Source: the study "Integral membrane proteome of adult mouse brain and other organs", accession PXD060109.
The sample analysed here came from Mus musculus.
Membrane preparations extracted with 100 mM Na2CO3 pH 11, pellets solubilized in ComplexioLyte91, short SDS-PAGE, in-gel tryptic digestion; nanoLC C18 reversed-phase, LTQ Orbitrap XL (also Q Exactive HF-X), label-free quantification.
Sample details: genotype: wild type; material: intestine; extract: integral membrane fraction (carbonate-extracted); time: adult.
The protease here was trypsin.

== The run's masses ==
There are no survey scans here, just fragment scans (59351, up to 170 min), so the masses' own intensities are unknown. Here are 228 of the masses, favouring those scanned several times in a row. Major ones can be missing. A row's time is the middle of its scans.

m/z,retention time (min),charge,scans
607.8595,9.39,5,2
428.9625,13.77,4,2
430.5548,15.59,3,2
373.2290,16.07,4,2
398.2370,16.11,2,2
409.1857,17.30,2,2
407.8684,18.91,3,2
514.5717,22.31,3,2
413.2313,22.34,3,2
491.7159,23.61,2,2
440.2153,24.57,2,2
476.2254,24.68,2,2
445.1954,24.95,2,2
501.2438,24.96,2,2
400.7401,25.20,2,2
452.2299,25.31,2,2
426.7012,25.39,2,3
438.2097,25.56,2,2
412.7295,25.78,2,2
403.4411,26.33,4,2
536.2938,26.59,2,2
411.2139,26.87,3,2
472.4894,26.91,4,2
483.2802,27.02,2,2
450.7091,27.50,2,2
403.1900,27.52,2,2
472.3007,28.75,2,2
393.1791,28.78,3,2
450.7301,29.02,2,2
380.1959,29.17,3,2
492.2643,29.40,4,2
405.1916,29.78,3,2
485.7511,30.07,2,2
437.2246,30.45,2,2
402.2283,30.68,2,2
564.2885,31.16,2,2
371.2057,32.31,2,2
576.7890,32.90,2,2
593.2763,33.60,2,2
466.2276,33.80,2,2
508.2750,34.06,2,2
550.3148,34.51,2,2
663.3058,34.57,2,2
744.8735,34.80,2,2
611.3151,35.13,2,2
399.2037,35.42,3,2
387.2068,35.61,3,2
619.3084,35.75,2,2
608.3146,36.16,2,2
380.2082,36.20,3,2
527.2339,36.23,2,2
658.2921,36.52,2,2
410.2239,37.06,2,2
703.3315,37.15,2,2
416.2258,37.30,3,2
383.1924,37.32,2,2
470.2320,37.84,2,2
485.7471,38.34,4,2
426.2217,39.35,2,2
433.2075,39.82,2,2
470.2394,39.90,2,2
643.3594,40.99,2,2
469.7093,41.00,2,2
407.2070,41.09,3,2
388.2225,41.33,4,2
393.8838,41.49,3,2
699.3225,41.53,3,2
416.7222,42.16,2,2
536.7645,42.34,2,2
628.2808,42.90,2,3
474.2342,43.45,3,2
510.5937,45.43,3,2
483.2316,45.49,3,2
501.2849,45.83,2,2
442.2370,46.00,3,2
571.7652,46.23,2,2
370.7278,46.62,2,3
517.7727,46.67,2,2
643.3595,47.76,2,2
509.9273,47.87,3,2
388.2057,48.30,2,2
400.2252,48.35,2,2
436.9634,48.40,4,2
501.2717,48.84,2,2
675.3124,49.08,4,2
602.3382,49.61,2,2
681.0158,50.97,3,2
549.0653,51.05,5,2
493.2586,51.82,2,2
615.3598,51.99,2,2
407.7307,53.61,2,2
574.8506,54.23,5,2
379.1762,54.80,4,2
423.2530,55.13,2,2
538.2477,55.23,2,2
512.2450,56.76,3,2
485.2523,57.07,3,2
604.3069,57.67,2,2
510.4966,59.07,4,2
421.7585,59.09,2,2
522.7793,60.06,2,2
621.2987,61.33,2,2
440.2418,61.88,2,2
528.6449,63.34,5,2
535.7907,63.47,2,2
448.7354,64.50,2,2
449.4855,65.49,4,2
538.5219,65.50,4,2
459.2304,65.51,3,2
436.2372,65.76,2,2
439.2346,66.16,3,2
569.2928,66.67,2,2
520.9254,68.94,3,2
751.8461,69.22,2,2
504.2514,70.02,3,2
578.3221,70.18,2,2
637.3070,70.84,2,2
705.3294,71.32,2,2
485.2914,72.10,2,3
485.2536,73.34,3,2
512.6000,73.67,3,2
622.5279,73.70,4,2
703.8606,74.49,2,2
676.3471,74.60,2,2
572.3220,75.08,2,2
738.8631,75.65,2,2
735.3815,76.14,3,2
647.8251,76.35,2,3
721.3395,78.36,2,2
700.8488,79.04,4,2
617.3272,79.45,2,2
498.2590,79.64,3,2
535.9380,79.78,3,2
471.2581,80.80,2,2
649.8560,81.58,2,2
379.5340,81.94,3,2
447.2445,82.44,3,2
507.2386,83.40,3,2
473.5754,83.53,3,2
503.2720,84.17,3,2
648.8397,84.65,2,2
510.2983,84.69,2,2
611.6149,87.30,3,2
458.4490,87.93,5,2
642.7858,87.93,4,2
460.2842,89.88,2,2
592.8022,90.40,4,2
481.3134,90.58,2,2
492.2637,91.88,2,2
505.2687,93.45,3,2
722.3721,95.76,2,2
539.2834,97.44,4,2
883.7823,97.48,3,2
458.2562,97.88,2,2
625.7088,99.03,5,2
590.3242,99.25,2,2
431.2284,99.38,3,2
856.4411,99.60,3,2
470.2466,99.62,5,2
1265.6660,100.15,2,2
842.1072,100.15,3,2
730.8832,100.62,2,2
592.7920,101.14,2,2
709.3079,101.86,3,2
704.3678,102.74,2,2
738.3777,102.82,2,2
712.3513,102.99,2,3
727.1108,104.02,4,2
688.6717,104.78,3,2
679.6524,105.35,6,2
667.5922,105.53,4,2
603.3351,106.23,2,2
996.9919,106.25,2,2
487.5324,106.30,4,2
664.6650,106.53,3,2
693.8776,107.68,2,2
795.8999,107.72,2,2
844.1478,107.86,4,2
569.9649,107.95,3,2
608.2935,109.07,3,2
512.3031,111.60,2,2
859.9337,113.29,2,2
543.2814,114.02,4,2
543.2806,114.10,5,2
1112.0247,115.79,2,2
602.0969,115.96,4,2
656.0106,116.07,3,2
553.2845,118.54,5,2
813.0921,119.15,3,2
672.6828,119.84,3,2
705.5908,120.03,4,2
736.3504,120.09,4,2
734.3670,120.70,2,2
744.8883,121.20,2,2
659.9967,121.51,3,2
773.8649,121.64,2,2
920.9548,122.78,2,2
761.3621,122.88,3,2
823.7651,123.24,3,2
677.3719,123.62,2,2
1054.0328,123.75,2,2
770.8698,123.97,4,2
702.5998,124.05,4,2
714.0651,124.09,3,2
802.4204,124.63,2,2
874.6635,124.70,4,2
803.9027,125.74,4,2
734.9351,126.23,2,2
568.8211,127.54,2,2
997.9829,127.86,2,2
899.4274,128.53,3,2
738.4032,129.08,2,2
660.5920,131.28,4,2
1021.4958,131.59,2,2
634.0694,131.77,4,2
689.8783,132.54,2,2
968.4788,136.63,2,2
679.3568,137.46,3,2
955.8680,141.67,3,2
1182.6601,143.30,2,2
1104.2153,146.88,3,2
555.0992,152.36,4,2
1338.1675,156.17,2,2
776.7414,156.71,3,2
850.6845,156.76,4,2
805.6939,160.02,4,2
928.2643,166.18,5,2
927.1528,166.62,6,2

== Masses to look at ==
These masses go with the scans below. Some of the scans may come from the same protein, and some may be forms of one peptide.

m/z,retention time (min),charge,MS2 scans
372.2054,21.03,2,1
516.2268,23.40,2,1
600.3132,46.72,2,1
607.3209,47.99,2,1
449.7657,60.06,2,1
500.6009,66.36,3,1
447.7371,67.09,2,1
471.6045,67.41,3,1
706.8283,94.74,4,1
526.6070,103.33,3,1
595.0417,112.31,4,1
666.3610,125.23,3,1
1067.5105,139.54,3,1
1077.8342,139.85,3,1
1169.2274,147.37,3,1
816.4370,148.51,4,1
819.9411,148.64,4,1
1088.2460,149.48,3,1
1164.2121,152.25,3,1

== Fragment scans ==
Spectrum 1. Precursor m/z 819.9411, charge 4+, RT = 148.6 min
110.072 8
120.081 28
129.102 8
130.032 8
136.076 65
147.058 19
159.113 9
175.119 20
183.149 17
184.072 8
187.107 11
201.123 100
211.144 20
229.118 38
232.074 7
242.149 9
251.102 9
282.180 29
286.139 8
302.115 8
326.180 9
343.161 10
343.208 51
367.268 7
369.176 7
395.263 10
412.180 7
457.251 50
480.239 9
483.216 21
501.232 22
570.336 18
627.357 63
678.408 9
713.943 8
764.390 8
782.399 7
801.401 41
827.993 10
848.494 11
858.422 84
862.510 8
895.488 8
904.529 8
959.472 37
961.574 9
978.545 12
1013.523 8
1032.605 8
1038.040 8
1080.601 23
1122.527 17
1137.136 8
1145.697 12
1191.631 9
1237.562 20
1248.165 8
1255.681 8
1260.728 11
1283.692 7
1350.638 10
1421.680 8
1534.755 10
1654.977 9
Best match: DLGGSAPLAIGLSVALGHLLAIDYTGC[Propionamide]GINPAR - 0.90
Assignments:
110.072 8 immonium H
120.081 28 ?
129.102 8 ?
130.032 8 ?
136.076 65 immonium Y
147.058 19 ?
159.113 9 int SV-CO
175.119 20 y1
183.149 17 int PL-CO
184.072 8 ?
187.107 11 int SV
201.123 100 a2
211.144 20 int PL
229.118 38 b2
232.074 7 int GC[Propionamide]
242.149 9 int AIG
251.102 9 ?
282.180 29 int APL
286.139 8 b3
302.115 8 ?
326.180 9 y3-NH3
343.161 10 b4
343.208 51 y3
367.268 7 ?
369.176 7 ?
395.263 10 int PLAI
412.180 7 b5-H2O
457.251 50 y4
480.239 9 y9^2
483.216 21 b6-H2O
501.232 22 b6
570.336 18 y5
627.357 63 y6
678.408 9 ?
713.943 8 ?
764.390 8 b9-H2O
782.399 7 b9
801.401 41 y7
827.993 10 ?
848.494 11 ?
858.422 84 y8
862.510 8 ?
895.488 8 b10
904.529 8 ?
959.472 37 y9
961.574 9 ?
978.545 12 ?
1013.523 8 y19^2
1032.605 8 ?
1038.040 8 ?
1080.601 23 ?
1122.527 17 y10
1137.136 8 ?
1145.697 12 ?
1191.631 9 y23^2
1237.562 20 y11
1248.165 8 y24^2
1255.681 8 ?
1260.728 11 ?
1283.692 7 y25^2
1350.638 10 y12
1421.680 8 y13
1534.755 10 y14
1654.977 9 ?

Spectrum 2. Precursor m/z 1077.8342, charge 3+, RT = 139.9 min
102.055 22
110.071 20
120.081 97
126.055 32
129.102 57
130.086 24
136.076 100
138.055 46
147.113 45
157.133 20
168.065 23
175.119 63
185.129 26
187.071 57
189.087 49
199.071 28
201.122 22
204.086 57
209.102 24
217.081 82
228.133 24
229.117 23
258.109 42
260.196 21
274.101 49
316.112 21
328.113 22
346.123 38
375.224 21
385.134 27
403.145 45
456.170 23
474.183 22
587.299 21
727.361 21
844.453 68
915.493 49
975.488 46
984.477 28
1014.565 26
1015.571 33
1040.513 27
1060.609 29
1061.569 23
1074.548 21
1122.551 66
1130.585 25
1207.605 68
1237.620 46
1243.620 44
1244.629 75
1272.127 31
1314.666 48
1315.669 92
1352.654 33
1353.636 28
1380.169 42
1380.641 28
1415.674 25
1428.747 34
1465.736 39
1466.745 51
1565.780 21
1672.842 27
Best match: SEGEASEEGLYLDSEAVLDYVMTRPDLDK - 0.98
Assignments:
102.055 22 immonium E
110.071 20 ?
120.081 97 ?
126.055 32 ?
129.102 57 y1-H2O
130.086 24 y1-NH3
136.076 100 immonium Y
138.055 46 ?
147.113 45 y1
157.133 20 ?
168.065 23 ?
175.119 63 ?
185.129 26 ?
187.071 57 ?
189.087 49 a2
199.071 28 b2-H2O
201.122 22 ?
204.086 57 ?
209.102 24 ?
217.081 82 b2
228.133 24 ?
229.117 23 ?
258.109 42 int GEA
260.196 21 ?
274.101 49 b3
316.112 21 int EGE
328.113 22 int SEE-H2O
346.123 38 int SEE
375.224 21 y3
385.134 27 b4-H2O
403.145 45 b4
456.170 23 b5-H2O
474.183 22 b5
587.299 21 y5
727.361 21 ?
844.453 68 y7
915.493 49 ?
975.488 46 y8
984.477 28 ?
1014.565 26 ?
1015.571 33 ?
1040.513 27 y18^2
1060.609 29 ?
1061.569 23 ?
1074.548 21 y9
1122.551 66 ?
1130.585 25 ?
1207.605 68 ?
1237.620 46 y10
1243.620 44 ?
1244.629 75 ?
1272.127 31 ?
1314.666 48 ?
1315.669 92 ?
1352.654 33 y11
1353.636 28 ?
1380.169 42 ?
1380.641 28 ?
1415.674 25 ?
1428.747 34 ?
1465.736 39 y12
1466.745 51 y12 isotope
1565.780 21 ?
1672.842 27 ?

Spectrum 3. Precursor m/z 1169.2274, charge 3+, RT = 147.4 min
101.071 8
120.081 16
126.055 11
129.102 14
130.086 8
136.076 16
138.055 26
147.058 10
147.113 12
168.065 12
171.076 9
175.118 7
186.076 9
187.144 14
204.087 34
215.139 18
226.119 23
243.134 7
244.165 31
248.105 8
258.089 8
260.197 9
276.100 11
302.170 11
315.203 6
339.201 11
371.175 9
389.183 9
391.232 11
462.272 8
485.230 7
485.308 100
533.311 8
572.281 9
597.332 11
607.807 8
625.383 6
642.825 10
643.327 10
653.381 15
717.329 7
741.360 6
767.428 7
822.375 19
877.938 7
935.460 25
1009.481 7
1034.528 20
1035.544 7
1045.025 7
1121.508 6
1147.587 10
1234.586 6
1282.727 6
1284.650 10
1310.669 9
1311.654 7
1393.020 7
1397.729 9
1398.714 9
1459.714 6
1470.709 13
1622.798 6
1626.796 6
Best match: C[Propionamide]TLEAGAMTFHYIIEQGVC[Carbamidomethyl]YLVLC[Carbamidomethyl]EAAFPK - 0.75
Assignments:
101.071 8 immonium Q
120.081 16 immonium F
126.055 11 ?
129.102 14 y1-H2O
130.086 8 y1-NH3
136.076 16 immonium Y
138.055 26 ?
147.058 10 a1
147.113 12 y1
168.065 12 ?
171.076 9 ?
175.118 7 ?
186.076 9 ?
187.144 14 ?
204.087 34 ?
215.139 18 ?
226.119 23 ?
243.134 7 ?
244.165 31 y2
248.105 8 a2
258.089 8 b2-H2O
260.197 9 ?
276.100 11 b2
302.170 11 ?
315.203 6 ?
339.201 11 ?
371.175 9 b3-H2O
389.183 9 b3
391.232 11 y3
462.272 8 y4
485.230 7 ?
485.308 100 ?
533.311 8 y5
572.281 9 ?
597.332 11 ?
607.807 8 ?
625.383 6 ?
642.825 10 ?
643.327 10 ?
653.381 15 ?
717.329 7 b7
741.360 6 ?
767.428 7 ?
822.375 19 y7
877.938 7 y15^2
935.460 25 y8
1009.481 7 b18-H2O^2
1034.528 20 y9
1035.544 7 ?
1045.025 7 ?
1121.508 6 ?
1147.587 10 ?
1234.586 6 ?
1282.727 6 ?
1284.650 10 ?
1310.669 9 y11
1311.654 7 ?
1393.020 7 ?
1397.729 9 ?
1398.714 9 ?
1459.714 6 ?
1470.709 13 y12
1622.798 6 b14
1626.796 6 y14

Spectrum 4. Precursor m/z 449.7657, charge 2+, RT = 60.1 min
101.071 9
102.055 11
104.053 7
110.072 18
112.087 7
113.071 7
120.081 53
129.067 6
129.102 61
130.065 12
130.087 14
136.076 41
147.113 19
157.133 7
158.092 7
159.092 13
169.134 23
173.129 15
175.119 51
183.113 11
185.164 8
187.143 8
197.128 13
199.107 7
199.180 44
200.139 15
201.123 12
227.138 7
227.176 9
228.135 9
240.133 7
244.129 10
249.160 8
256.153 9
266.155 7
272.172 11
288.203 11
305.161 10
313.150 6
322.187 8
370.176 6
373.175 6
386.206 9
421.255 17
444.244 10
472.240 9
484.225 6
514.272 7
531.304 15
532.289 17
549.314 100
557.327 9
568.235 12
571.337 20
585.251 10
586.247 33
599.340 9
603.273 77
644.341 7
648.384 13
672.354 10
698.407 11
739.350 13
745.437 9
Best match: LVHQVFR - 0.75
Assignments:
101.071 9 immonium Q
102.055 11 ?
104.053 7 ?
110.072 18 immonium H
112.087 7 immonium R-NH3
113.071 7 ?
120.081 53 immonium F
129.067 6 ?
129.102 61 ?
130.065 12 ?
130.087 14 ?
136.076 41 ?
147.113 19 ?
157.133 7 ?
158.092 7 y1-NH3
159.092 13 ?
169.134 23 ?
173.129 15 ?
175.119 51 y1
183.113 11 ?
185.164 8 a2
187.143 8 ?
197.128 13 ?
199.107 7 ?
199.180 44 ?
200.139 15 ?
201.123 12 ?
227.138 7 ?
227.176 9 ?
228.135 9 ?
240.133 7 ?
244.129 10 ?
249.160 8 ?
256.153 9 ?
266.155 7 ?
272.172 11 ?
288.203 11 ?
305.161 10 y2-NH3
313.150 6 ?
322.187 8 y2
370.176 6 ?
373.175 6 ?
386.206 9 ?
421.255 17 y3
444.244 10 ?
472.240 9 ?
484.225 6 ?
514.272 7 ?
531.304 15 y4-H2O
532.289 17 y4-NH3
549.314 100 y4
557.327 9 ?
568.235 12 ?
571.337 20 ?
585.251 10 ?
586.247 33 ?
599.340 9 ?
603.273 77 ?
644.341 7 ?
648.384 13 ?
672.354 10 ?
698.407 11 ?
739.350 13 ?
745.437 9 ?

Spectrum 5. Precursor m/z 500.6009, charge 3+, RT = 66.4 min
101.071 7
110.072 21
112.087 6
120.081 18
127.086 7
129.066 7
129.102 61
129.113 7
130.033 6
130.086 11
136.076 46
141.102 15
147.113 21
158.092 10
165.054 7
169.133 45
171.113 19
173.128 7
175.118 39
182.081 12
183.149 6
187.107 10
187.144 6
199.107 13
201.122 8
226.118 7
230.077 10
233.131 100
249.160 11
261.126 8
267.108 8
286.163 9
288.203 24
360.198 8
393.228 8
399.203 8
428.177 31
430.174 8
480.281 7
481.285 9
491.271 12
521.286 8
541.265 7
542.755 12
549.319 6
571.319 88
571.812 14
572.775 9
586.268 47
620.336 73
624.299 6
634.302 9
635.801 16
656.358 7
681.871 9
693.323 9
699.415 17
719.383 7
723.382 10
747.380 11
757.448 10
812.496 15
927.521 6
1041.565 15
Best match: no peptide assigned

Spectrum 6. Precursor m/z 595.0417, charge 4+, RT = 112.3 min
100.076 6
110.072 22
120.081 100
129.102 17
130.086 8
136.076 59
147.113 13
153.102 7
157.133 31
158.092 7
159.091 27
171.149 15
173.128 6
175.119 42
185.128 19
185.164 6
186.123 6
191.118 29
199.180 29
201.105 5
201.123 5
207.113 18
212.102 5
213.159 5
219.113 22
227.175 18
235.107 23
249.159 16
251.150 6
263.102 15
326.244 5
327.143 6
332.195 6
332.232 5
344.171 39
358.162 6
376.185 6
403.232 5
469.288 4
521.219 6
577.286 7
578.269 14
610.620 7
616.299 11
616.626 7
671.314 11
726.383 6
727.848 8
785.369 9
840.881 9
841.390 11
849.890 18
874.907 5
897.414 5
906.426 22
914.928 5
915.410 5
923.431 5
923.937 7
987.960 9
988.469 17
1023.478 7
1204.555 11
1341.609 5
Best match: LAFAYLEDLHSEFDEQHGKK - 0.99
Assignments:
100.076 6 ?
110.072 22 immonium H
120.081 100 immonium F
129.102 17 y1-H2O
130.086 8 y1-NH3
136.076 59 immonium Y
147.113 13 y1
153.102 7 ?
157.133 31 a2
158.092 7 ?
159.091 27 ?
171.149 15 ?
173.128 6 ?
175.119 42 ?
185.128 19 b2
185.164 6 ?
186.123 6 int GK
191.118 29 int AF-CO
199.180 29 ?
201.105 5 ?
201.123 5 ?
207.113 18 int AY-CO
212.102 5 ?
213.159 5 ?
219.113 22 int AF
227.175 18 ?
235.107 23 int AY
249.159 16 ?
251.150 6 int LH
263.102 15 int FD
326.244 5 ?
327.143 6 ?
332.195 6 b3
332.232 5 y3
344.171 39 ?
358.162 6 int LED
376.185 6 ?
403.232 5 b4
469.288 4 y4
521.219 6 int YLED
577.286 7 ?
578.269 14 ?
610.620 7 ?
616.299 11 ?
616.626 7 ?
671.314 11 y11^2
726.383 6 y6
727.848 8 y12^2
785.369 9 y13^2
840.881 9 y14-H2O^2
841.390 11 y14-NH3^2
849.890 18 y14^2
874.907 5 ?
897.414 5 y15-H2O^2
906.426 22 y15^2
914.928 5 ?
915.410 5 ?
923.431 5 ?
923.937 7 ?
987.960 9 y16^2
988.469 17 y8
1023.478 7 b17^2
1204.555 11 y10
1341.609 5 y11

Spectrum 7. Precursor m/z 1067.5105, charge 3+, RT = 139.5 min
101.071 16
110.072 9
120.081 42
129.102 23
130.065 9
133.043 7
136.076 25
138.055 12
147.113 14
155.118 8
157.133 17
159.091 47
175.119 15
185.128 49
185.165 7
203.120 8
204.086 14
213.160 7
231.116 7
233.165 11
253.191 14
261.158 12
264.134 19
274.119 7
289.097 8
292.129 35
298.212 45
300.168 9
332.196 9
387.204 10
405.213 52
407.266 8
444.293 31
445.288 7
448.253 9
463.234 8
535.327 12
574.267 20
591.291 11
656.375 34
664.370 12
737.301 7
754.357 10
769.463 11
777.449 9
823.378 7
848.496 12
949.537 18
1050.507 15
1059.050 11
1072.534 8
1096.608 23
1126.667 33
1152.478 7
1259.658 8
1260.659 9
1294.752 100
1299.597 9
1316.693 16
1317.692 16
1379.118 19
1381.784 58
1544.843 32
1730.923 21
Best match: LAIFPDGTHNDTWQC[Carbamidomethyl]QGYFTALEQFIK - 0.99
Assignments:
101.071 16 immonium Q
110.072 9 immonium H
120.081 42 immonium F
129.102 23 y1-H2O
130.065 9 ?
133.043 7 immonium C(cam)
136.076 25 immonium Y
138.055 12 ?
147.113 14 y1
155.118 8 ?
157.133 17 a2
159.091 47 immonium W
175.119 15 ?
185.128 49 b2
185.165 7 ?
203.120 8 ?
204.086 14 ?
213.160 7 ?
231.116 7 ?
233.165 11 ?
253.191 14 ?
261.158 12 ?
264.134 19 ?
274.119 7 ?
289.097 8 ?
292.129 35 ?
298.212 45 b3
300.168 9 ?
332.196 9 int AIF
387.204 10 ?
405.213 52 ?
407.266 8 y3
444.293 31 ?
445.288 7 b4
448.253 9 ?
463.234 8 ?
535.327 12 y4
574.267 20 ?
591.291 11 b11^2
656.375 34 ?
664.370 12 y5
737.301 7 ?
754.357 10 ?
769.463 11 ?
777.449 9 y6
823.378 7 ?
848.496 12 y7
949.537 18 y8
1050.507 15 ?
1059.050 11 ?
1072.534 8 ?
1096.608 23 y9
1126.667 33 ?
1152.478 7 ?
1259.658 8 y10
1260.659 9 y10 isotope
1294.752 100 ?
1299.597 9 ?
1316.693 16 y11
1317.692 16 y11 isotope
1379.118 19 ?
1381.784 58 ?
1544.843 32 ?
1730.923 21 ?

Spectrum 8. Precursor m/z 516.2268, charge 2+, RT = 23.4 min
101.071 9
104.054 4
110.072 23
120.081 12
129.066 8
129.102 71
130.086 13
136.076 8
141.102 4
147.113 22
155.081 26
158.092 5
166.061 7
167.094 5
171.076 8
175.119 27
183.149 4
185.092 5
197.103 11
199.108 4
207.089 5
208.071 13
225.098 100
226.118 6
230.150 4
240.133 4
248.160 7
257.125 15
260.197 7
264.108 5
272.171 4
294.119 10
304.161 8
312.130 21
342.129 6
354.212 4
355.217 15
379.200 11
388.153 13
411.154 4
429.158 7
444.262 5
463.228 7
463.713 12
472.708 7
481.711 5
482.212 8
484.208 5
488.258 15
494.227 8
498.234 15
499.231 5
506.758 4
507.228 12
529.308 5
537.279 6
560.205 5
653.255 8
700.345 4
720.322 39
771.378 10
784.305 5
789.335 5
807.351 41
Best match: SHSPEDMTK - 0.99
Assignments:
101.071 9 ?
104.054 4 immonium M
110.072 23 immonium H
120.081 12 ?
129.066 8 ?
129.102 71 y1-H2O
130.086 13 y1-NH3
136.076 8 ?
141.102 4 ?
147.113 22 y1
155.081 26 ?
158.092 5 ?
166.061 7 ?
167.094 5 ?
171.076 8 ?
175.119 27 ?
183.149 4 ?
185.092 5 int SP
197.103 11 a2
199.108 4 ?
207.089 5 b2-H2O
208.071 13 ?
225.098 100 b2
226.118 6 ?
230.150 4 y2-H2O
240.133 4 ?
248.160 7 y2
257.125 15 ?
260.197 7 ?
264.108 5 ?
272.171 4 ?
294.119 10 b3-H2O
304.161 8 ?
312.130 21 b3
342.129 6 int PED
354.212 4 ?
355.217 15 ?
379.200 11 y3
388.153 13 ?
411.154 4 ?
429.158 7 int SPED
444.262 5 ?
463.228 7 ?
463.713 12 ?
472.708 7 y8^2
481.711 5 ?
482.212 8 ?
484.208 5 ?
488.258 15 ?
494.227 8 y4
498.234 15 ?
499.231 5 ?
506.758 4 ?
507.228 12 ?
529.308 5 ?
537.279 6 ?
560.205 5 ?
653.255 8 b6
700.345 4 ?
720.322 39 y6
771.378 10 ?
784.305 5 ?
789.335 5 ?
807.351 41 y7

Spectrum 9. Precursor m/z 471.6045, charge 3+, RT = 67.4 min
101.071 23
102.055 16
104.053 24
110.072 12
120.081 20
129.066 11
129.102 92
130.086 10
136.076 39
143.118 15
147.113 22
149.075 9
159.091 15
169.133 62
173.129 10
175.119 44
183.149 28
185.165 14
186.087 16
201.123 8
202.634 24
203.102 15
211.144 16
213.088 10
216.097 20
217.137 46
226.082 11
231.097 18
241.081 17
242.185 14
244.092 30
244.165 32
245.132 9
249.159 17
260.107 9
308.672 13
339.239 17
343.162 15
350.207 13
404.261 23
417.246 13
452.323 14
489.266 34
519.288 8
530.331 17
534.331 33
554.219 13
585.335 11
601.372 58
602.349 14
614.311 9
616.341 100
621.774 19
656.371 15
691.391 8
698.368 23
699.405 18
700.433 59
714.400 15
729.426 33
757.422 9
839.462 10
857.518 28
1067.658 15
Best match: TELKEIPLSSAPK - 0.99
Assignments:
101.071 23 ?
102.055 16 immonium E
104.053 24 ?
110.072 12 ?
120.081 20 ?
129.066 11 ?
129.102 92 y1-H2O
130.086 10 y1-NH3
136.076 39 ?
143.118 15 ?
147.113 22 y1
149.075 9 ?
159.091 15 ?
169.133 62 ?
173.129 10 ?
175.119 44 ?
183.149 28 ?
185.165 14 ?
186.087 16 ?
201.123 8 ?
202.634 24 ?
203.102 15 a2
211.144 16 ?
213.088 10 b2-H2O
216.097 20 ?
217.137 46 ?
226.082 11 ?
231.097 18 b2
241.081 17 ?
242.185 14 ?
244.092 30 ?
244.165 32 y2
245.132 9 ?
249.159 17 ?
260.107 9 ?
308.672 13 ?
339.239 17 ?
343.162 15 ?
350.207 13 y7^2
404.261 23 ?
417.246 13 ?
452.323 14 ?
489.266 34 y5
519.288 8 ?
530.331 17 ?
534.331 33 ?
554.219 13 ?
585.335 11 ?
601.372 58 ?
602.349 14 y6
614.311 9 ?
616.341 100 ?
621.774 19 ?
656.371 15 y12^2
691.391 8 ?
698.368 23 ?
699.405 18 y7
700.433 59 ?
714.400 15 b6
729.426 33 ?
757.422 9 ?
839.462 10 ?
857.518 28 ?
1067.658 15 ?

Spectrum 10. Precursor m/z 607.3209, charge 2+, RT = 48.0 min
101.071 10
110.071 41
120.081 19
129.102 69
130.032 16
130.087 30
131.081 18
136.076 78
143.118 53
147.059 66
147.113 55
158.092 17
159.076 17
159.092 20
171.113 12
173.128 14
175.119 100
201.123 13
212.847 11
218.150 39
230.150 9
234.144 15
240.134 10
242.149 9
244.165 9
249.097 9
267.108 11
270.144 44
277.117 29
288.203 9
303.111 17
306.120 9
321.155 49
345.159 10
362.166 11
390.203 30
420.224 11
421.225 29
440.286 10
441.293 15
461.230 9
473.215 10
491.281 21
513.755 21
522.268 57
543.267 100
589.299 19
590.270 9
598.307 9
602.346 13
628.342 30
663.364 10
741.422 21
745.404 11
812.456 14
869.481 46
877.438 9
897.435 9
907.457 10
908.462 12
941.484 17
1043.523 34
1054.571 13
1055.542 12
Best match: GLC[Propionamide]GAIHSSVAK - 0.90
Assignments:
101.071 10 ?
110.071 41 immonium H
120.081 19 ?
129.102 69 y1-H2O
130.032 16 ?
130.087 30 y1-NH3
131.081 18 ?
136.076 78 ?
143.118 53 a2
147.059 66 ?
147.113 55 y1
158.092 17 ?
159.076 17 ?
159.092 20 ?
171.113 12 b2
173.128 14 ?
175.119 100 ?
201.123 13 y2-NH3
212.847 11 ?
218.150 39 y2
230.150 9 ?
234.144 15 ?
240.134 10 ?
242.149 9 int GAI
244.165 9 ?
249.097 9 ?
267.108 11 ?
270.144 44 ?
277.117 29 ?
288.203 9 ?
303.111 17 int C[Propionamide]GA
306.120 9 ?
321.155 49 ?
345.159 10 b3
362.166 11 ?
390.203 30 ?
420.224 11 ?
421.225 29 ?
440.286 10 ?
441.293 15 ?
461.230 9 ?
473.215 10 b5
491.281 21 y5
513.755 21 y10-NH3^2
522.268 57 y10^2
543.267 100 ?
589.299 19 ?
590.270 9 ?
598.307 9 prec-H2O^2
602.346 13 ?
628.342 30 y6
663.364 10 ?
741.422 21 y7
745.404 11 ?
812.456 14 y8
869.481 46 y9
877.438 9 ?
897.435 9 b9
907.457 10 ?
908.462 12 ?
941.484 17 ?
1043.523 34 y10
1054.571 13 ?
1055.542 12 ?

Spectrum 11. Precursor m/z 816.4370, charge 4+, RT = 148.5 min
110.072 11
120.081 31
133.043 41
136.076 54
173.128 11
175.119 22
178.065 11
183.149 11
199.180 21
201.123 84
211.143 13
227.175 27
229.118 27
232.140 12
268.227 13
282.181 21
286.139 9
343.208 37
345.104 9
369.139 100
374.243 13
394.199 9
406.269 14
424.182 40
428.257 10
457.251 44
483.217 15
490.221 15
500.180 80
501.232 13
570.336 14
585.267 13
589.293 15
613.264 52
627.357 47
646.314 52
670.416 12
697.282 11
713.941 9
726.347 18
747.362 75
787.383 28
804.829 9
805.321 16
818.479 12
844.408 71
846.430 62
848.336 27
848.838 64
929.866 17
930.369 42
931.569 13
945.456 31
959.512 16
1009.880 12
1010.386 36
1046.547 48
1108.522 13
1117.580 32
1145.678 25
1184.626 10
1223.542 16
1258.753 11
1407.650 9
Relative to scan 1, this peptide measures about 14.02 Da lighter. Recurring here: scan 1's b2, b3, b6, y1, y3, y4, y5 and y6. Shifted by that mass: scan 1's y7 to 787.383, y8 to 844.408, y9 to 945.456, y10 to 1108.522, y11 to 1223.542.
Best match: DLGGSAPLAIGLSVALGHLLAIDYTGC[Carbamidomethyl]GINPAR - 0.90
Assignments:
110.072 11 immonium H
120.081 31 ?
133.043 41 immonium C(cam)
136.076 54 immonium Y
173.128 11 ?
175.119 22 y1
178.065 11 ?
183.149 11 ?
199.180 21 ?
201.123 84 a2
211.143 13 ?
227.175 27 ?
229.118 27 b2
232.140 12 ?
268.227 13 ?
282.181 21 int APL
286.139 9 b3
343.208 37 y3
345.104 9 ?
369.139 100 ?
374.243 13 ?
394.199 9 y7^2
406.269 14 ?
424.182 40 ?
428.257 10 ?
457.251 44 y4
483.217 15 b6-H2O
490.221 15 ?
500.180 80 ?
501.232 13 b6
570.336 14 y5
585.267 13 ?
589.293 15 ?
613.264 52 ?
627.357 47 y6
646.314 52 ?
670.416 12 ?
697.282 11 ?
713.941 9 ?
726.347 18 ?
747.362 75 ?
787.383 28 y7
804.829 9 ?
805.321 16 ?
818.479 12 ?
844.408 71 y8
846.430 62 ?
848.336 27 ?
848.838 64 ?
929.866 17 ?
930.369 42 ?
931.569 13 ?
945.456 31 y9
959.512 16 ?
1009.880 12 ?
1010.386 36 ?
1046.547 48 ?
1108.522 13 y10
1117.580 32 ?
1145.678 25 ?
1184.626 10 y23^2
1223.542 16 y11
1258.753 11 ?
1407.650 9 ?

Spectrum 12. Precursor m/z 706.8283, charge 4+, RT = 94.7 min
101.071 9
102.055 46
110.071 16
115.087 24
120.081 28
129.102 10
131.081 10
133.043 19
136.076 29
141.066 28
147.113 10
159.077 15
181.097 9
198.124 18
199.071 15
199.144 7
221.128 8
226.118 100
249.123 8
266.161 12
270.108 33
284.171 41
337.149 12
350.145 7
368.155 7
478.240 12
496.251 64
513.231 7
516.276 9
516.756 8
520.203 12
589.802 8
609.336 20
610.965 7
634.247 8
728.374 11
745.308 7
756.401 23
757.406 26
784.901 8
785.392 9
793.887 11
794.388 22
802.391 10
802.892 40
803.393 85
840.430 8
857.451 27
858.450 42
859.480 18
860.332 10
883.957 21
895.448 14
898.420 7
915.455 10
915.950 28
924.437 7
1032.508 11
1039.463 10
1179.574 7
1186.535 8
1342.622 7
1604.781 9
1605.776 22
Best match: YTGDNSPYC[Carbamidomethyl]PTIIYFHGNAGNIGHR - 0.90
Assignments:
101.071 9 ?
102.055 46 ?
110.071 16 immonium H
115.087 24 ?
120.081 28 immonium F
129.102 10 ?
131.081 10 ?
133.043 19 immonium C(cam)
136.076 29 immonium Y
141.066 28 ?
147.113 10 ?
159.077 15 ?
181.097 9 ?
198.124 18 ?
199.071 15 ?
199.144 7 ?
221.128 8 ?
226.118 100 ?
249.123 8 ?
266.161 12 ?
270.108 33 ?
284.171 41 ?
337.149 12 ?
350.145 7 ?
368.155 7 ?
478.240 12 ?
496.251 64 ?
513.231 7 ?
516.276 9 ?
516.756 8 y10^2
520.203 12 ?
589.802 8 ?
609.336 20 ?
610.965 7 ?
634.247 8 ?
728.374 11 ?
745.308 7 ?
756.401 23 ?
757.406 26 ?
784.901 8 y14^2
785.392 9 ?
793.887 11 ?
794.388 22 ?
802.391 10 ?
802.892 40 ?
803.393 85 ?
840.430 8 ?
857.451 27 ?
858.450 42 ?
859.480 18 ?
860.332 10 ?
883.957 21 y16^2
895.448 14 y9
898.420 7 ?
915.455 10 ?
915.950 28 ?
924.437 7 ?
1032.508 11 y10
1039.463 10 ?
1179.574 7 y11
1186.535 8 ?
1342.622 7 ?
1604.781 9 ?
1605.776 22 ?
Likely interfering peptide: ASEPQPSGYDNLTFLPDHK (3+), giving y1 (147.113) | b2 (159.077) | y2 (284.171) | y4 (496.251) | b5 (513.231) | y5 (609.336) | y6 (756.401) | y7 (857.451)

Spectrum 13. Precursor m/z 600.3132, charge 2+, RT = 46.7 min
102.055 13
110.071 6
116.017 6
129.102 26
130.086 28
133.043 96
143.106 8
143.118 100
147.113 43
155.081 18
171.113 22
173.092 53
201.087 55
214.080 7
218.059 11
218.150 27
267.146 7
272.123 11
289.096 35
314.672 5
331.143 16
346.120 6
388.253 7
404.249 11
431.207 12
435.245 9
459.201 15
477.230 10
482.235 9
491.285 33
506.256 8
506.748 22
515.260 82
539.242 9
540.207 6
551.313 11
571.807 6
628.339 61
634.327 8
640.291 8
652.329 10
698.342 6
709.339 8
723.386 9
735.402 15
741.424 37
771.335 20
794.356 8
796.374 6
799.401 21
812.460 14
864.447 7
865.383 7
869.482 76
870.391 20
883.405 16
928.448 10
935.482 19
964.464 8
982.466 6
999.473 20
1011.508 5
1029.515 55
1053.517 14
Compared with scan 10, this peptide measures about 14.02 Da lighter. Shared peaks include that scan's b2, y1, y2, y5, y6, y7, y8 and y9. Moved by the same mass, divided by the ion's charge: that scan's b3 to 331.143, b5 to 459.201, b9 to 883.405, y10 to 1029.515, y10^2 to 515.260.
Best match: GLC[Carbamidomethyl]GAIHSSVAK - 0.99
Assignments:
102.055 13 ?
110.071 6 immonium H
116.017 6 ?
129.102 26 y1-H2O
130.086 28 y1-NH3
133.043 96 immonium C(cam)
143.106 8 ?
143.118 100 a2
147.113 43 y1
155.081 18 ?
171.113 22 b2
173.092 53 ?
201.087 55 ?
214.080 7 ?
218.059 11 int C[Carbamidomethyl]G
218.150 27 y2
267.146 7 ?
272.123 11 ?
289.096 35 int C[Carbamidomethyl]GA
314.672 5 y6^2
331.143 16 b3
346.120 6 ?
388.253 7 ?
404.249 11 y4
431.207 12 a5
435.245 9 y9^2
459.201 15 b5
477.230 10 ?
482.235 9 ?
491.285 33 y5
506.256 8 y10-H2O^2
506.748 22 y10-NH3^2
515.260 82 y10^2
539.242 9 ?
540.207 6 ?
551.313 11 ?
571.807 6 y11^2
628.339 61 y6
634.327 8 ?
640.291 8 ?
652.329 10 ?
698.342 6 ?
709.339 8 b7
723.386 9 ?
735.402 15 ?
741.424 37 y7
771.335 20 ?
794.356 8 ?
796.374 6 b8
799.401 21 ?
812.460 14 y8
864.447 7 ?
865.383 7 ?
869.482 76 y9
870.391 20 ?
883.405 16 b9
928.448 10 ?
935.482 19 ?
964.464 8 b10-H2O
982.466 6 b10
999.473 20 ?
1011.508 5 y10-H2O
1029.515 55 y10
1053.517 14 b11

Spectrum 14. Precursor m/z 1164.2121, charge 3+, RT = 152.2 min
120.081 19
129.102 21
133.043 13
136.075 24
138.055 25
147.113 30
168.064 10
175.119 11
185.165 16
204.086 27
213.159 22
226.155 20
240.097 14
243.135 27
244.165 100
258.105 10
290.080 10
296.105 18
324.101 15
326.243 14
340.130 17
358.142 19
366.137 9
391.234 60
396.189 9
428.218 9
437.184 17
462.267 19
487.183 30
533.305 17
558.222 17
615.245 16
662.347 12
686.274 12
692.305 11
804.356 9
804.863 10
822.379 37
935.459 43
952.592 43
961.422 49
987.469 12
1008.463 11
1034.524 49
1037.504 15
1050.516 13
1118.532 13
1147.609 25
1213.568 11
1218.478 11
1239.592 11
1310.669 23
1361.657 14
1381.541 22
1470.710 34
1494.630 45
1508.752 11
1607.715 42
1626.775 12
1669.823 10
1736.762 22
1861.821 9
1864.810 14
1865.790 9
Best match: C[Pyro-carbamidomethyl]TLEAGAM[Oxidation]TFHYIIEQGVC[Carbamidomethyl]YLVLC[Carbamidomethyl]EAAFPK - 0.70
Assignments:
120.081 19 immonium F
129.102 21 y1-H2O
133.043 13 immonium C(cam)
136.075 24 immonium Y
138.055 25 ?
147.113 30 y1
168.064 10 ?
175.119 11 ?
185.165 16 int LV-CO
204.086 27 ?
213.159 22 int LV
226.155 20 y2-H2O
240.097 14 int EQ-H2O
243.135 27 int LE
244.165 100 y2
258.105 10 int EQ
290.080 10 int C[Carbamidomethyl]E
296.105 18 int C[Carbamidomethyl]Y-CO
324.101 15 int C[Carbamidomethyl]Y
326.243 14 int LVL
340.130 17 b3-H2O
358.142 19 b3
366.137 9 ?
391.234 60 y3
396.189 9 ?
428.218 9 ?
437.184 17 int C[Carbamidomethyl]YL
462.267 19 y4
487.183 30 b4
533.305 17 y5
558.222 17 b5
615.245 16 b6
662.347 12 y6
686.274 12 b7
692.305 11 ?
804.356 9 b14^2
804.863 10 b14^2 isotope
822.379 37 y7
935.459 43 y8
952.592 43 ?
961.422 49 b17^2
987.469 12 ?
1008.463 11 ?
1034.524 49 y9
1037.504 15 ?
1050.516 13 ?
1118.532 13 ?
1147.609 25 y10
1213.568 11 ?
1218.478 11 b11
1239.592 11 ?
1310.669 23 y11
1361.657 14 ?
1381.541 22 b12
1470.710 34 y12
1494.630 45 b13
1508.752 11 ?
1607.715 42 b14
1626.775 12 y14
1669.823 10 ?
1736.762 22 b15
1861.821 9 ?
1864.810 14 b16
1865.790 9 ?

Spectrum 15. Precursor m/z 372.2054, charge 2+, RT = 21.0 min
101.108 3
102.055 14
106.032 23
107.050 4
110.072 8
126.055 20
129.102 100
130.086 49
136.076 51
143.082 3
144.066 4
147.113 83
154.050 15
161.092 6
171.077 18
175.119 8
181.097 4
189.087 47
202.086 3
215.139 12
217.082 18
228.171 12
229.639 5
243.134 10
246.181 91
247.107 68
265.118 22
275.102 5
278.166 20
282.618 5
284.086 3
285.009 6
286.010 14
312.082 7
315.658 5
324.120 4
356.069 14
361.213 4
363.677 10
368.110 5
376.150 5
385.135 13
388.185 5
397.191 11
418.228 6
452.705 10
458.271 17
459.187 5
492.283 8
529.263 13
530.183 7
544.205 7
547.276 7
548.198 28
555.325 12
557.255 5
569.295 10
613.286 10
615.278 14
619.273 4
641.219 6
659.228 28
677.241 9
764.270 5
Best match: TSPPVSR - 0.90
Assignments:
101.108 3 ?
102.055 14 ?
106.032 23 ?
107.050 4 ?
110.072 8 ?
126.055 20 ?
129.102 100 ?
130.086 49 ?
136.076 51 ?
143.082 3 ?
144.066 4 ?
147.113 83 ?
154.050 15 ?
161.092 6 a2
171.077 18 b2-H2O
175.119 8 y1
181.097 4 ?
189.087 47 b2
202.086 3 ?
215.139 12 ?
217.082 18 ?
228.171 12 ?
229.639 5 y4^2
243.134 10 ?
246.181 91 ?
247.107 68 ?
265.118 22 ?
275.102 5 ?
278.166 20 y5^2
282.618 5 ?
284.086 3 ?
285.009 6 ?
286.010 14 ?
312.082 7 ?
315.658 5 ?
324.120 4 ?
356.069 14 ?
361.213 4 ?
363.677 10 ?
368.110 5 ?
376.150 5 ?
385.135 13 ?
388.185 5 ?
397.191 11 ?
418.228 6 ?
452.705 10 ?
458.271 17 y4
459.187 5 ?
492.283 8 ?
529.263 13 ?
530.183 7 ?
544.205 7 ?
547.276 7 ?
548.198 28 ?
555.325 12 y5
557.255 5 ?
569.295 10 b6
613.286 10 ?
615.278 14 ?
619.273 4 ?
641.219 6 ?
659.228 28 ?
677.241 9 ?
764.270 5 ?

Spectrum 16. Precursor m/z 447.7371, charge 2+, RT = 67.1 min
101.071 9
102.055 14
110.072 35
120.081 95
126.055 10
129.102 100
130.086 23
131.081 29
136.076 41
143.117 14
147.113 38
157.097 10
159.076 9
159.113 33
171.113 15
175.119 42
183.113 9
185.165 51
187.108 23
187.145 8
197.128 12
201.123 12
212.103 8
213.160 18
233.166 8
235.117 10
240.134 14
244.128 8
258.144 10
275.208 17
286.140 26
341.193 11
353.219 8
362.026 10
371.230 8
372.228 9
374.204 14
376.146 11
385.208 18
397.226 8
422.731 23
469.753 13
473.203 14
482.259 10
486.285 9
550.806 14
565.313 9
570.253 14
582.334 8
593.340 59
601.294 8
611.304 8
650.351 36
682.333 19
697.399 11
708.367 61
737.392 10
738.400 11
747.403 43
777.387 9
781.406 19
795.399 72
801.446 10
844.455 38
Best match: VSDFGLTR - 0.98
Assignments:
101.071 9 ?
102.055 14 ?
110.072 35 ?
120.081 95 immonium F
126.055 10 ?
129.102 100 ?
130.086 23 ?
131.081 29 ?
136.076 41 ?
143.117 14 ?
147.113 38 ?
157.097 10 ?
159.076 9 ?
159.113 33 a2
171.113 15 ?
175.119 42 y1
183.113 9 ?
185.165 51 ?
187.108 23 b2
187.145 8 ?
197.128 12 ?
201.123 12 ?
212.103 8 ?
213.160 18 ?
233.166 8 ?
235.117 10 ?
240.134 14 ?
244.128 8 ?
258.144 10 ?
275.208 17 ?
286.140 26 ?
341.193 11 ?
353.219 8 ?
362.026 10 ?
371.230 8 ?
372.228 9 y3-NH3
374.204 14 ?
376.146 11 ?
385.208 18 ?
397.226 8 ?
422.731 23 ?
469.753 13 ?
473.203 14 ?
482.259 10 ?
486.285 9 ?
550.806 14 ?
565.313 9 ?
570.253 14 ?
582.334 8 ?
593.340 59 y5
601.294 8 b6-H2O
611.304 8 ?
650.351 36 ?
682.333 19 ?
697.399 11 ?
708.367 61 y6
737.392 10 ?
738.400 11 ?
747.403 43 ?
777.387 9 y7-H2O
781.406 19 ?
795.399 72 y7
801.446 10 ?
844.455 38 ?
Likely interfering peptide: VLDGIPPPYDKK (3+), giving y1 (147.113) | b2 (213.160) | y2 (275.208) | b4 (385.208) | y5 (650.351) | y6 (747.403) | y7 (844.455)

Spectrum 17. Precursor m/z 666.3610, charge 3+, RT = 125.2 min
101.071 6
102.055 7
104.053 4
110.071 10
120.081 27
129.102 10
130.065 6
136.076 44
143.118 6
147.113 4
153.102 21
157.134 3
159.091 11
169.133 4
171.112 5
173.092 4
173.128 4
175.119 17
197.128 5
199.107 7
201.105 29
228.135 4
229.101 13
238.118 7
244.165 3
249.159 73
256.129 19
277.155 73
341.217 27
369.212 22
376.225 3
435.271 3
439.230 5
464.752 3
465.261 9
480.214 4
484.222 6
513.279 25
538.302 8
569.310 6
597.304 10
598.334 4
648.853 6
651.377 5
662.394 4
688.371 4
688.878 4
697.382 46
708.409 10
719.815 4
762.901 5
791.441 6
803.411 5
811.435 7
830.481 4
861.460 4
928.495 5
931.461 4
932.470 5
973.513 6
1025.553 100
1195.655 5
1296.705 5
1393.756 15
Best match: LYVPMPTGIPHENIFIR - 0.99
Assignments:
101.071 6 ?
102.055 7 immonium E
104.053 4 immonium M
110.071 10 immonium H
120.081 27 immonium F
129.102 10 ?
130.065 6 ?
136.076 44 immonium Y
143.118 6 int GI-CO
147.113 4 ?
153.102 21 ?
157.134 3 ?
159.091 11 ?
169.133 4 int VP-CO
171.112 5 int GI
173.092 4 ?
173.128 4 ?
175.119 17 y1
197.128 5 int VP
199.107 7 int PT
201.105 29 int PM-CO
228.135 4 int NI
229.101 13 int PM
238.118 7 int PTG-H2O
244.165 3 ?
249.159 73 a2
256.129 19 int PTG
277.155 73 b2
341.217 27 ?
369.212 22 int PTGI
376.225 3 b3
435.271 3 y3
439.230 5 ?
464.752 3 y7^2
465.261 9 ?
480.214 4 ?
484.222 6 int PMPTG
513.279 25 y8^2
538.302 8 ?
569.310 6 ?
597.304 10 int PMPTGI
598.334 4 y10^2
648.853 6 y11^2
651.377 5 ?
662.394 4 y5
688.371 4 y12-H2O^2
688.878 4 y12-NH3^2
697.382 46 y12^2
708.409 10 ?
719.815 4 ?
762.901 5 y13^2
791.441 6 y6
803.411 5 ?
811.435 7 y14^2
830.481 4 ?
861.460 4 ?
928.495 5 y7
931.461 4 ?
932.470 5 ?
973.513 6 ?
1025.553 100 y8
1195.655 5 y10
1296.705 5 y11
1393.756 15 y12

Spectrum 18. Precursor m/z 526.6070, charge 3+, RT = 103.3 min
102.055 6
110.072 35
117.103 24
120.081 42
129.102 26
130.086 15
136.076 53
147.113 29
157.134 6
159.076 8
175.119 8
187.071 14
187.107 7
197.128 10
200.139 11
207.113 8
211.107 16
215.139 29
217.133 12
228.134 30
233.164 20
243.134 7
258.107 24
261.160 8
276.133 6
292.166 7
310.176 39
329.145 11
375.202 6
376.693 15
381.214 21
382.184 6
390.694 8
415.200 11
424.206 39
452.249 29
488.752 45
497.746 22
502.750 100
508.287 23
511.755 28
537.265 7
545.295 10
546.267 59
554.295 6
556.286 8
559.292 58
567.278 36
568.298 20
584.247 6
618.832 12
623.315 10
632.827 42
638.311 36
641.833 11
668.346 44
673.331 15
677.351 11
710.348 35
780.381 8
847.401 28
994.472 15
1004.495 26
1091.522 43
Best match: EIAEAYDVLSDPKK - 0.55
Assignments:
102.055 6 a1
110.072 35 ?
117.103 24 ?
120.081 42 ?
129.102 26 y1-H2O
130.086 15 y1-NH3
136.076 53 immonium Y
147.113 29 y1
157.134 6 ?
159.076 8 ?
175.119 8 ?
187.071 14 ?
187.107 7 ?
197.128 10 ?
200.139 11 ?
207.113 8 ?
211.107 16 ?
215.139 29 a2
217.133 12 ?
228.134 30 ?
233.164 20 ?
243.134 7 b2
258.107 24 ?
261.160 8 ?
276.133 6 ?
292.166 7 ?
310.176 39 ?
329.145 11 ?
375.202 6 ?
376.693 15 ?
381.214 21 ?
382.184 6 ?
390.694 8 ?
415.200 11 ?
424.206 39 ?
452.249 29 ?
488.752 45 ?
497.746 22 ?
502.750 100 ?
508.287 23 ?
511.755 28 ?
537.265 7 ?
545.295 10 ?
546.267 59 ?
554.295 6 ?
556.286 8 ?
559.292 58 y10-H2O^2
567.278 36 ?
568.298 20 y10^2
584.247 6 ?
618.832 12 ?
623.315 10 ?
632.827 42 y11^2
638.311 36 ?
641.833 11 ?
668.346 44 y12^2
673.331 15 ?
677.351 11 ?
710.348 35 ?
780.381 8 ?
847.401 28 ?
994.472 15 ?
1004.495 26 b9
1091.522 43 b10
Likely interfering peptide: ELYERPPHLFAIADAAYK (4+), giving y2 (310.176) | y3 (381.214) | y4 (452.249) | y5 (567.278) | y6 (638.311)

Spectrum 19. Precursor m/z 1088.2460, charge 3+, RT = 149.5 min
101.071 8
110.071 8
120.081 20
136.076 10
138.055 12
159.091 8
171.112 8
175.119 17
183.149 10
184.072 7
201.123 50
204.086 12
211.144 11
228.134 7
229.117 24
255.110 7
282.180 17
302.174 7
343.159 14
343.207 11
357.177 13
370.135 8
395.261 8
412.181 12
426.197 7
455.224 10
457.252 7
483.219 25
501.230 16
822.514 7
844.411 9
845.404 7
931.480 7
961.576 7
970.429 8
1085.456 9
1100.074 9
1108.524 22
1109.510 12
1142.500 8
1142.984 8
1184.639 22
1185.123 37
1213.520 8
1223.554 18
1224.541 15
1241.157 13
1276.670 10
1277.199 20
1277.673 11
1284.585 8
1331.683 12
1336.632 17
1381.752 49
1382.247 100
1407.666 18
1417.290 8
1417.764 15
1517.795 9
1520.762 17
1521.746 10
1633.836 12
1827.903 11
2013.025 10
Same neutral mass as scan 11, at another charge. Recurring here: scan 11's b6, y1, y3, y4, y8, y10, y11 and y23^2.
Best match: DLGGSAPLAIGLSVALGHLLAIDYTGC[Carbamidomethyl]GINPAR - 0.99
Assignments:
101.071 8 ?
110.071 8 immonium H
120.081 20 ?
136.076 10 immonium Y
138.055 12 ?
159.091 8 ?
171.112 8 int LG
175.119 17 y1
183.149 10 int PL-CO
184.072 7 ?
201.123 50 a2
204.086 12 ?
211.144 11 int PL
228.134 7 int IN
229.117 24 b2
255.110 7 ?
282.180 17 int APL
302.174 7 ?
343.159 14 b4
343.207 11 y3
357.177 13 ?
370.135 8 ?
395.261 8 ?
412.181 12 b5-H2O
426.197 7 ?
455.224 10 ?
457.252 7 y4
483.219 25 b6-H2O
501.230 16 b6
822.514 7 ?
844.411 9 y8
845.404 7 ?
931.480 7 ?
961.576 7 ?
970.429 8 ?
1085.456 9 ?
1100.074 9 ?
1108.524 22 y10
1109.510 12 ?
1142.500 8 ?
1142.984 8 ?
1184.639 22 y23^2
1185.123 37 ?
1213.520 8 ?
1223.554 18 y11
1224.541 15 ?
1241.157 13 y24^2
1276.670 10 y25^2
1277.199 20 ?
1277.673 11 ?
1284.585 8 ?
1331.683 12 ?
1336.632 17 y12
1381.752 49 y27^2
1382.247 100 y27^2 isotope
1407.666 18 y13
1417.290 8 y28^2
1417.764 15 ?
1517.795 9 y31^2
1520.762 17 y14
1521.746 10 ?
1633.836 12 y15
1827.903 11 y17
2013.025 10 ?

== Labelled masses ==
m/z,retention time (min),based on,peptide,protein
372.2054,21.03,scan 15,TSPPVSR,Epha1
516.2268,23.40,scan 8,SHSPEDMTK,Abhd13
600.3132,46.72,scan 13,GLC[Carbamidomethyl]GAIHSSVAK,Atp5f1c
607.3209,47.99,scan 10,GLC[Propionamide]GAIHSSVAK,Atp5f1c
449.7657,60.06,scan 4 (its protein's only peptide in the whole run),LVHQVFR (uncertain),"Thsd7b, if the peptide is right (rests on one peptide)"
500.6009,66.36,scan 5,unassigned,-
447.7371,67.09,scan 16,VSDFGLTR,Epha1
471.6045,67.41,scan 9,TELKEIPLSSAPK,Sys1
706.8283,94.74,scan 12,YTGDNSPYC[Carbamidomethyl]PTIIYFHGNAGNIGHR,Abhd13
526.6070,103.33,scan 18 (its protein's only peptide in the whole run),EIAEAYDVLSDPKK (uncertain),"Dnajb5, if the peptide is right (rests on one peptide)"
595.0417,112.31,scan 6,LAFAYLEDLHSEFDEQHGKK,Sec22b
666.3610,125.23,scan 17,LYVPMPTGIPHENIFIR,Abhd13
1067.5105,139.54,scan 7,LAIFPDGTHNDTWQC[Carbamidomethyl]QGYFTALEQFIK,Abhd13
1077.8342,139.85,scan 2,SEGEASEEGLYLDSEAVLDYVMTRPDLDK,Abhd13
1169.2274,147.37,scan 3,C[Propionamide]TLEAGAMTFHYIIEQGVC[Carbamidomethyl]YLVLC[Carbamidomethyl]EAAFPK (uncertain),"Sec22b, if the peptide is right"
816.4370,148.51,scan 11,DLGGSAPLAIGLSVALGHLLAIDYTGC[Carbamidomethyl]GINPAR,Aqp1
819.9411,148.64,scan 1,DLGGSAPLAIGLSVALGHLLAIDYTGC[Propionamide]GINPAR,Aqp1
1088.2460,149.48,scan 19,DLGGSAPLAIGLSVALGHLLAIDYTGC[Carbamidomethyl]GINPAR,Aqp1
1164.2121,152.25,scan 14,C[Pyro-carbamidomethyl]TLEAGAM[Oxidation]TFHYIIEQGVC[Carbamidomethyl]YLVLC[Carbamidomethyl]EAAFPK (uncertain),"Sec22b, if the peptide is right"

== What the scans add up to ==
- Scans 2, 7, 8, 12 and 17: 5 peptides of Protein ABHD13 (Abhd13, Q80UX8). These scans cover residues 76-92, 106-130, 156-184, 290-316 and 321-329 of its 337 residues.
- Scans 15 and 16: 2 peptides of Ephrin type-A receptor 1 (Epha1, Q60750). These scans cover residues 536-542 and 766-773 of its 977 residues.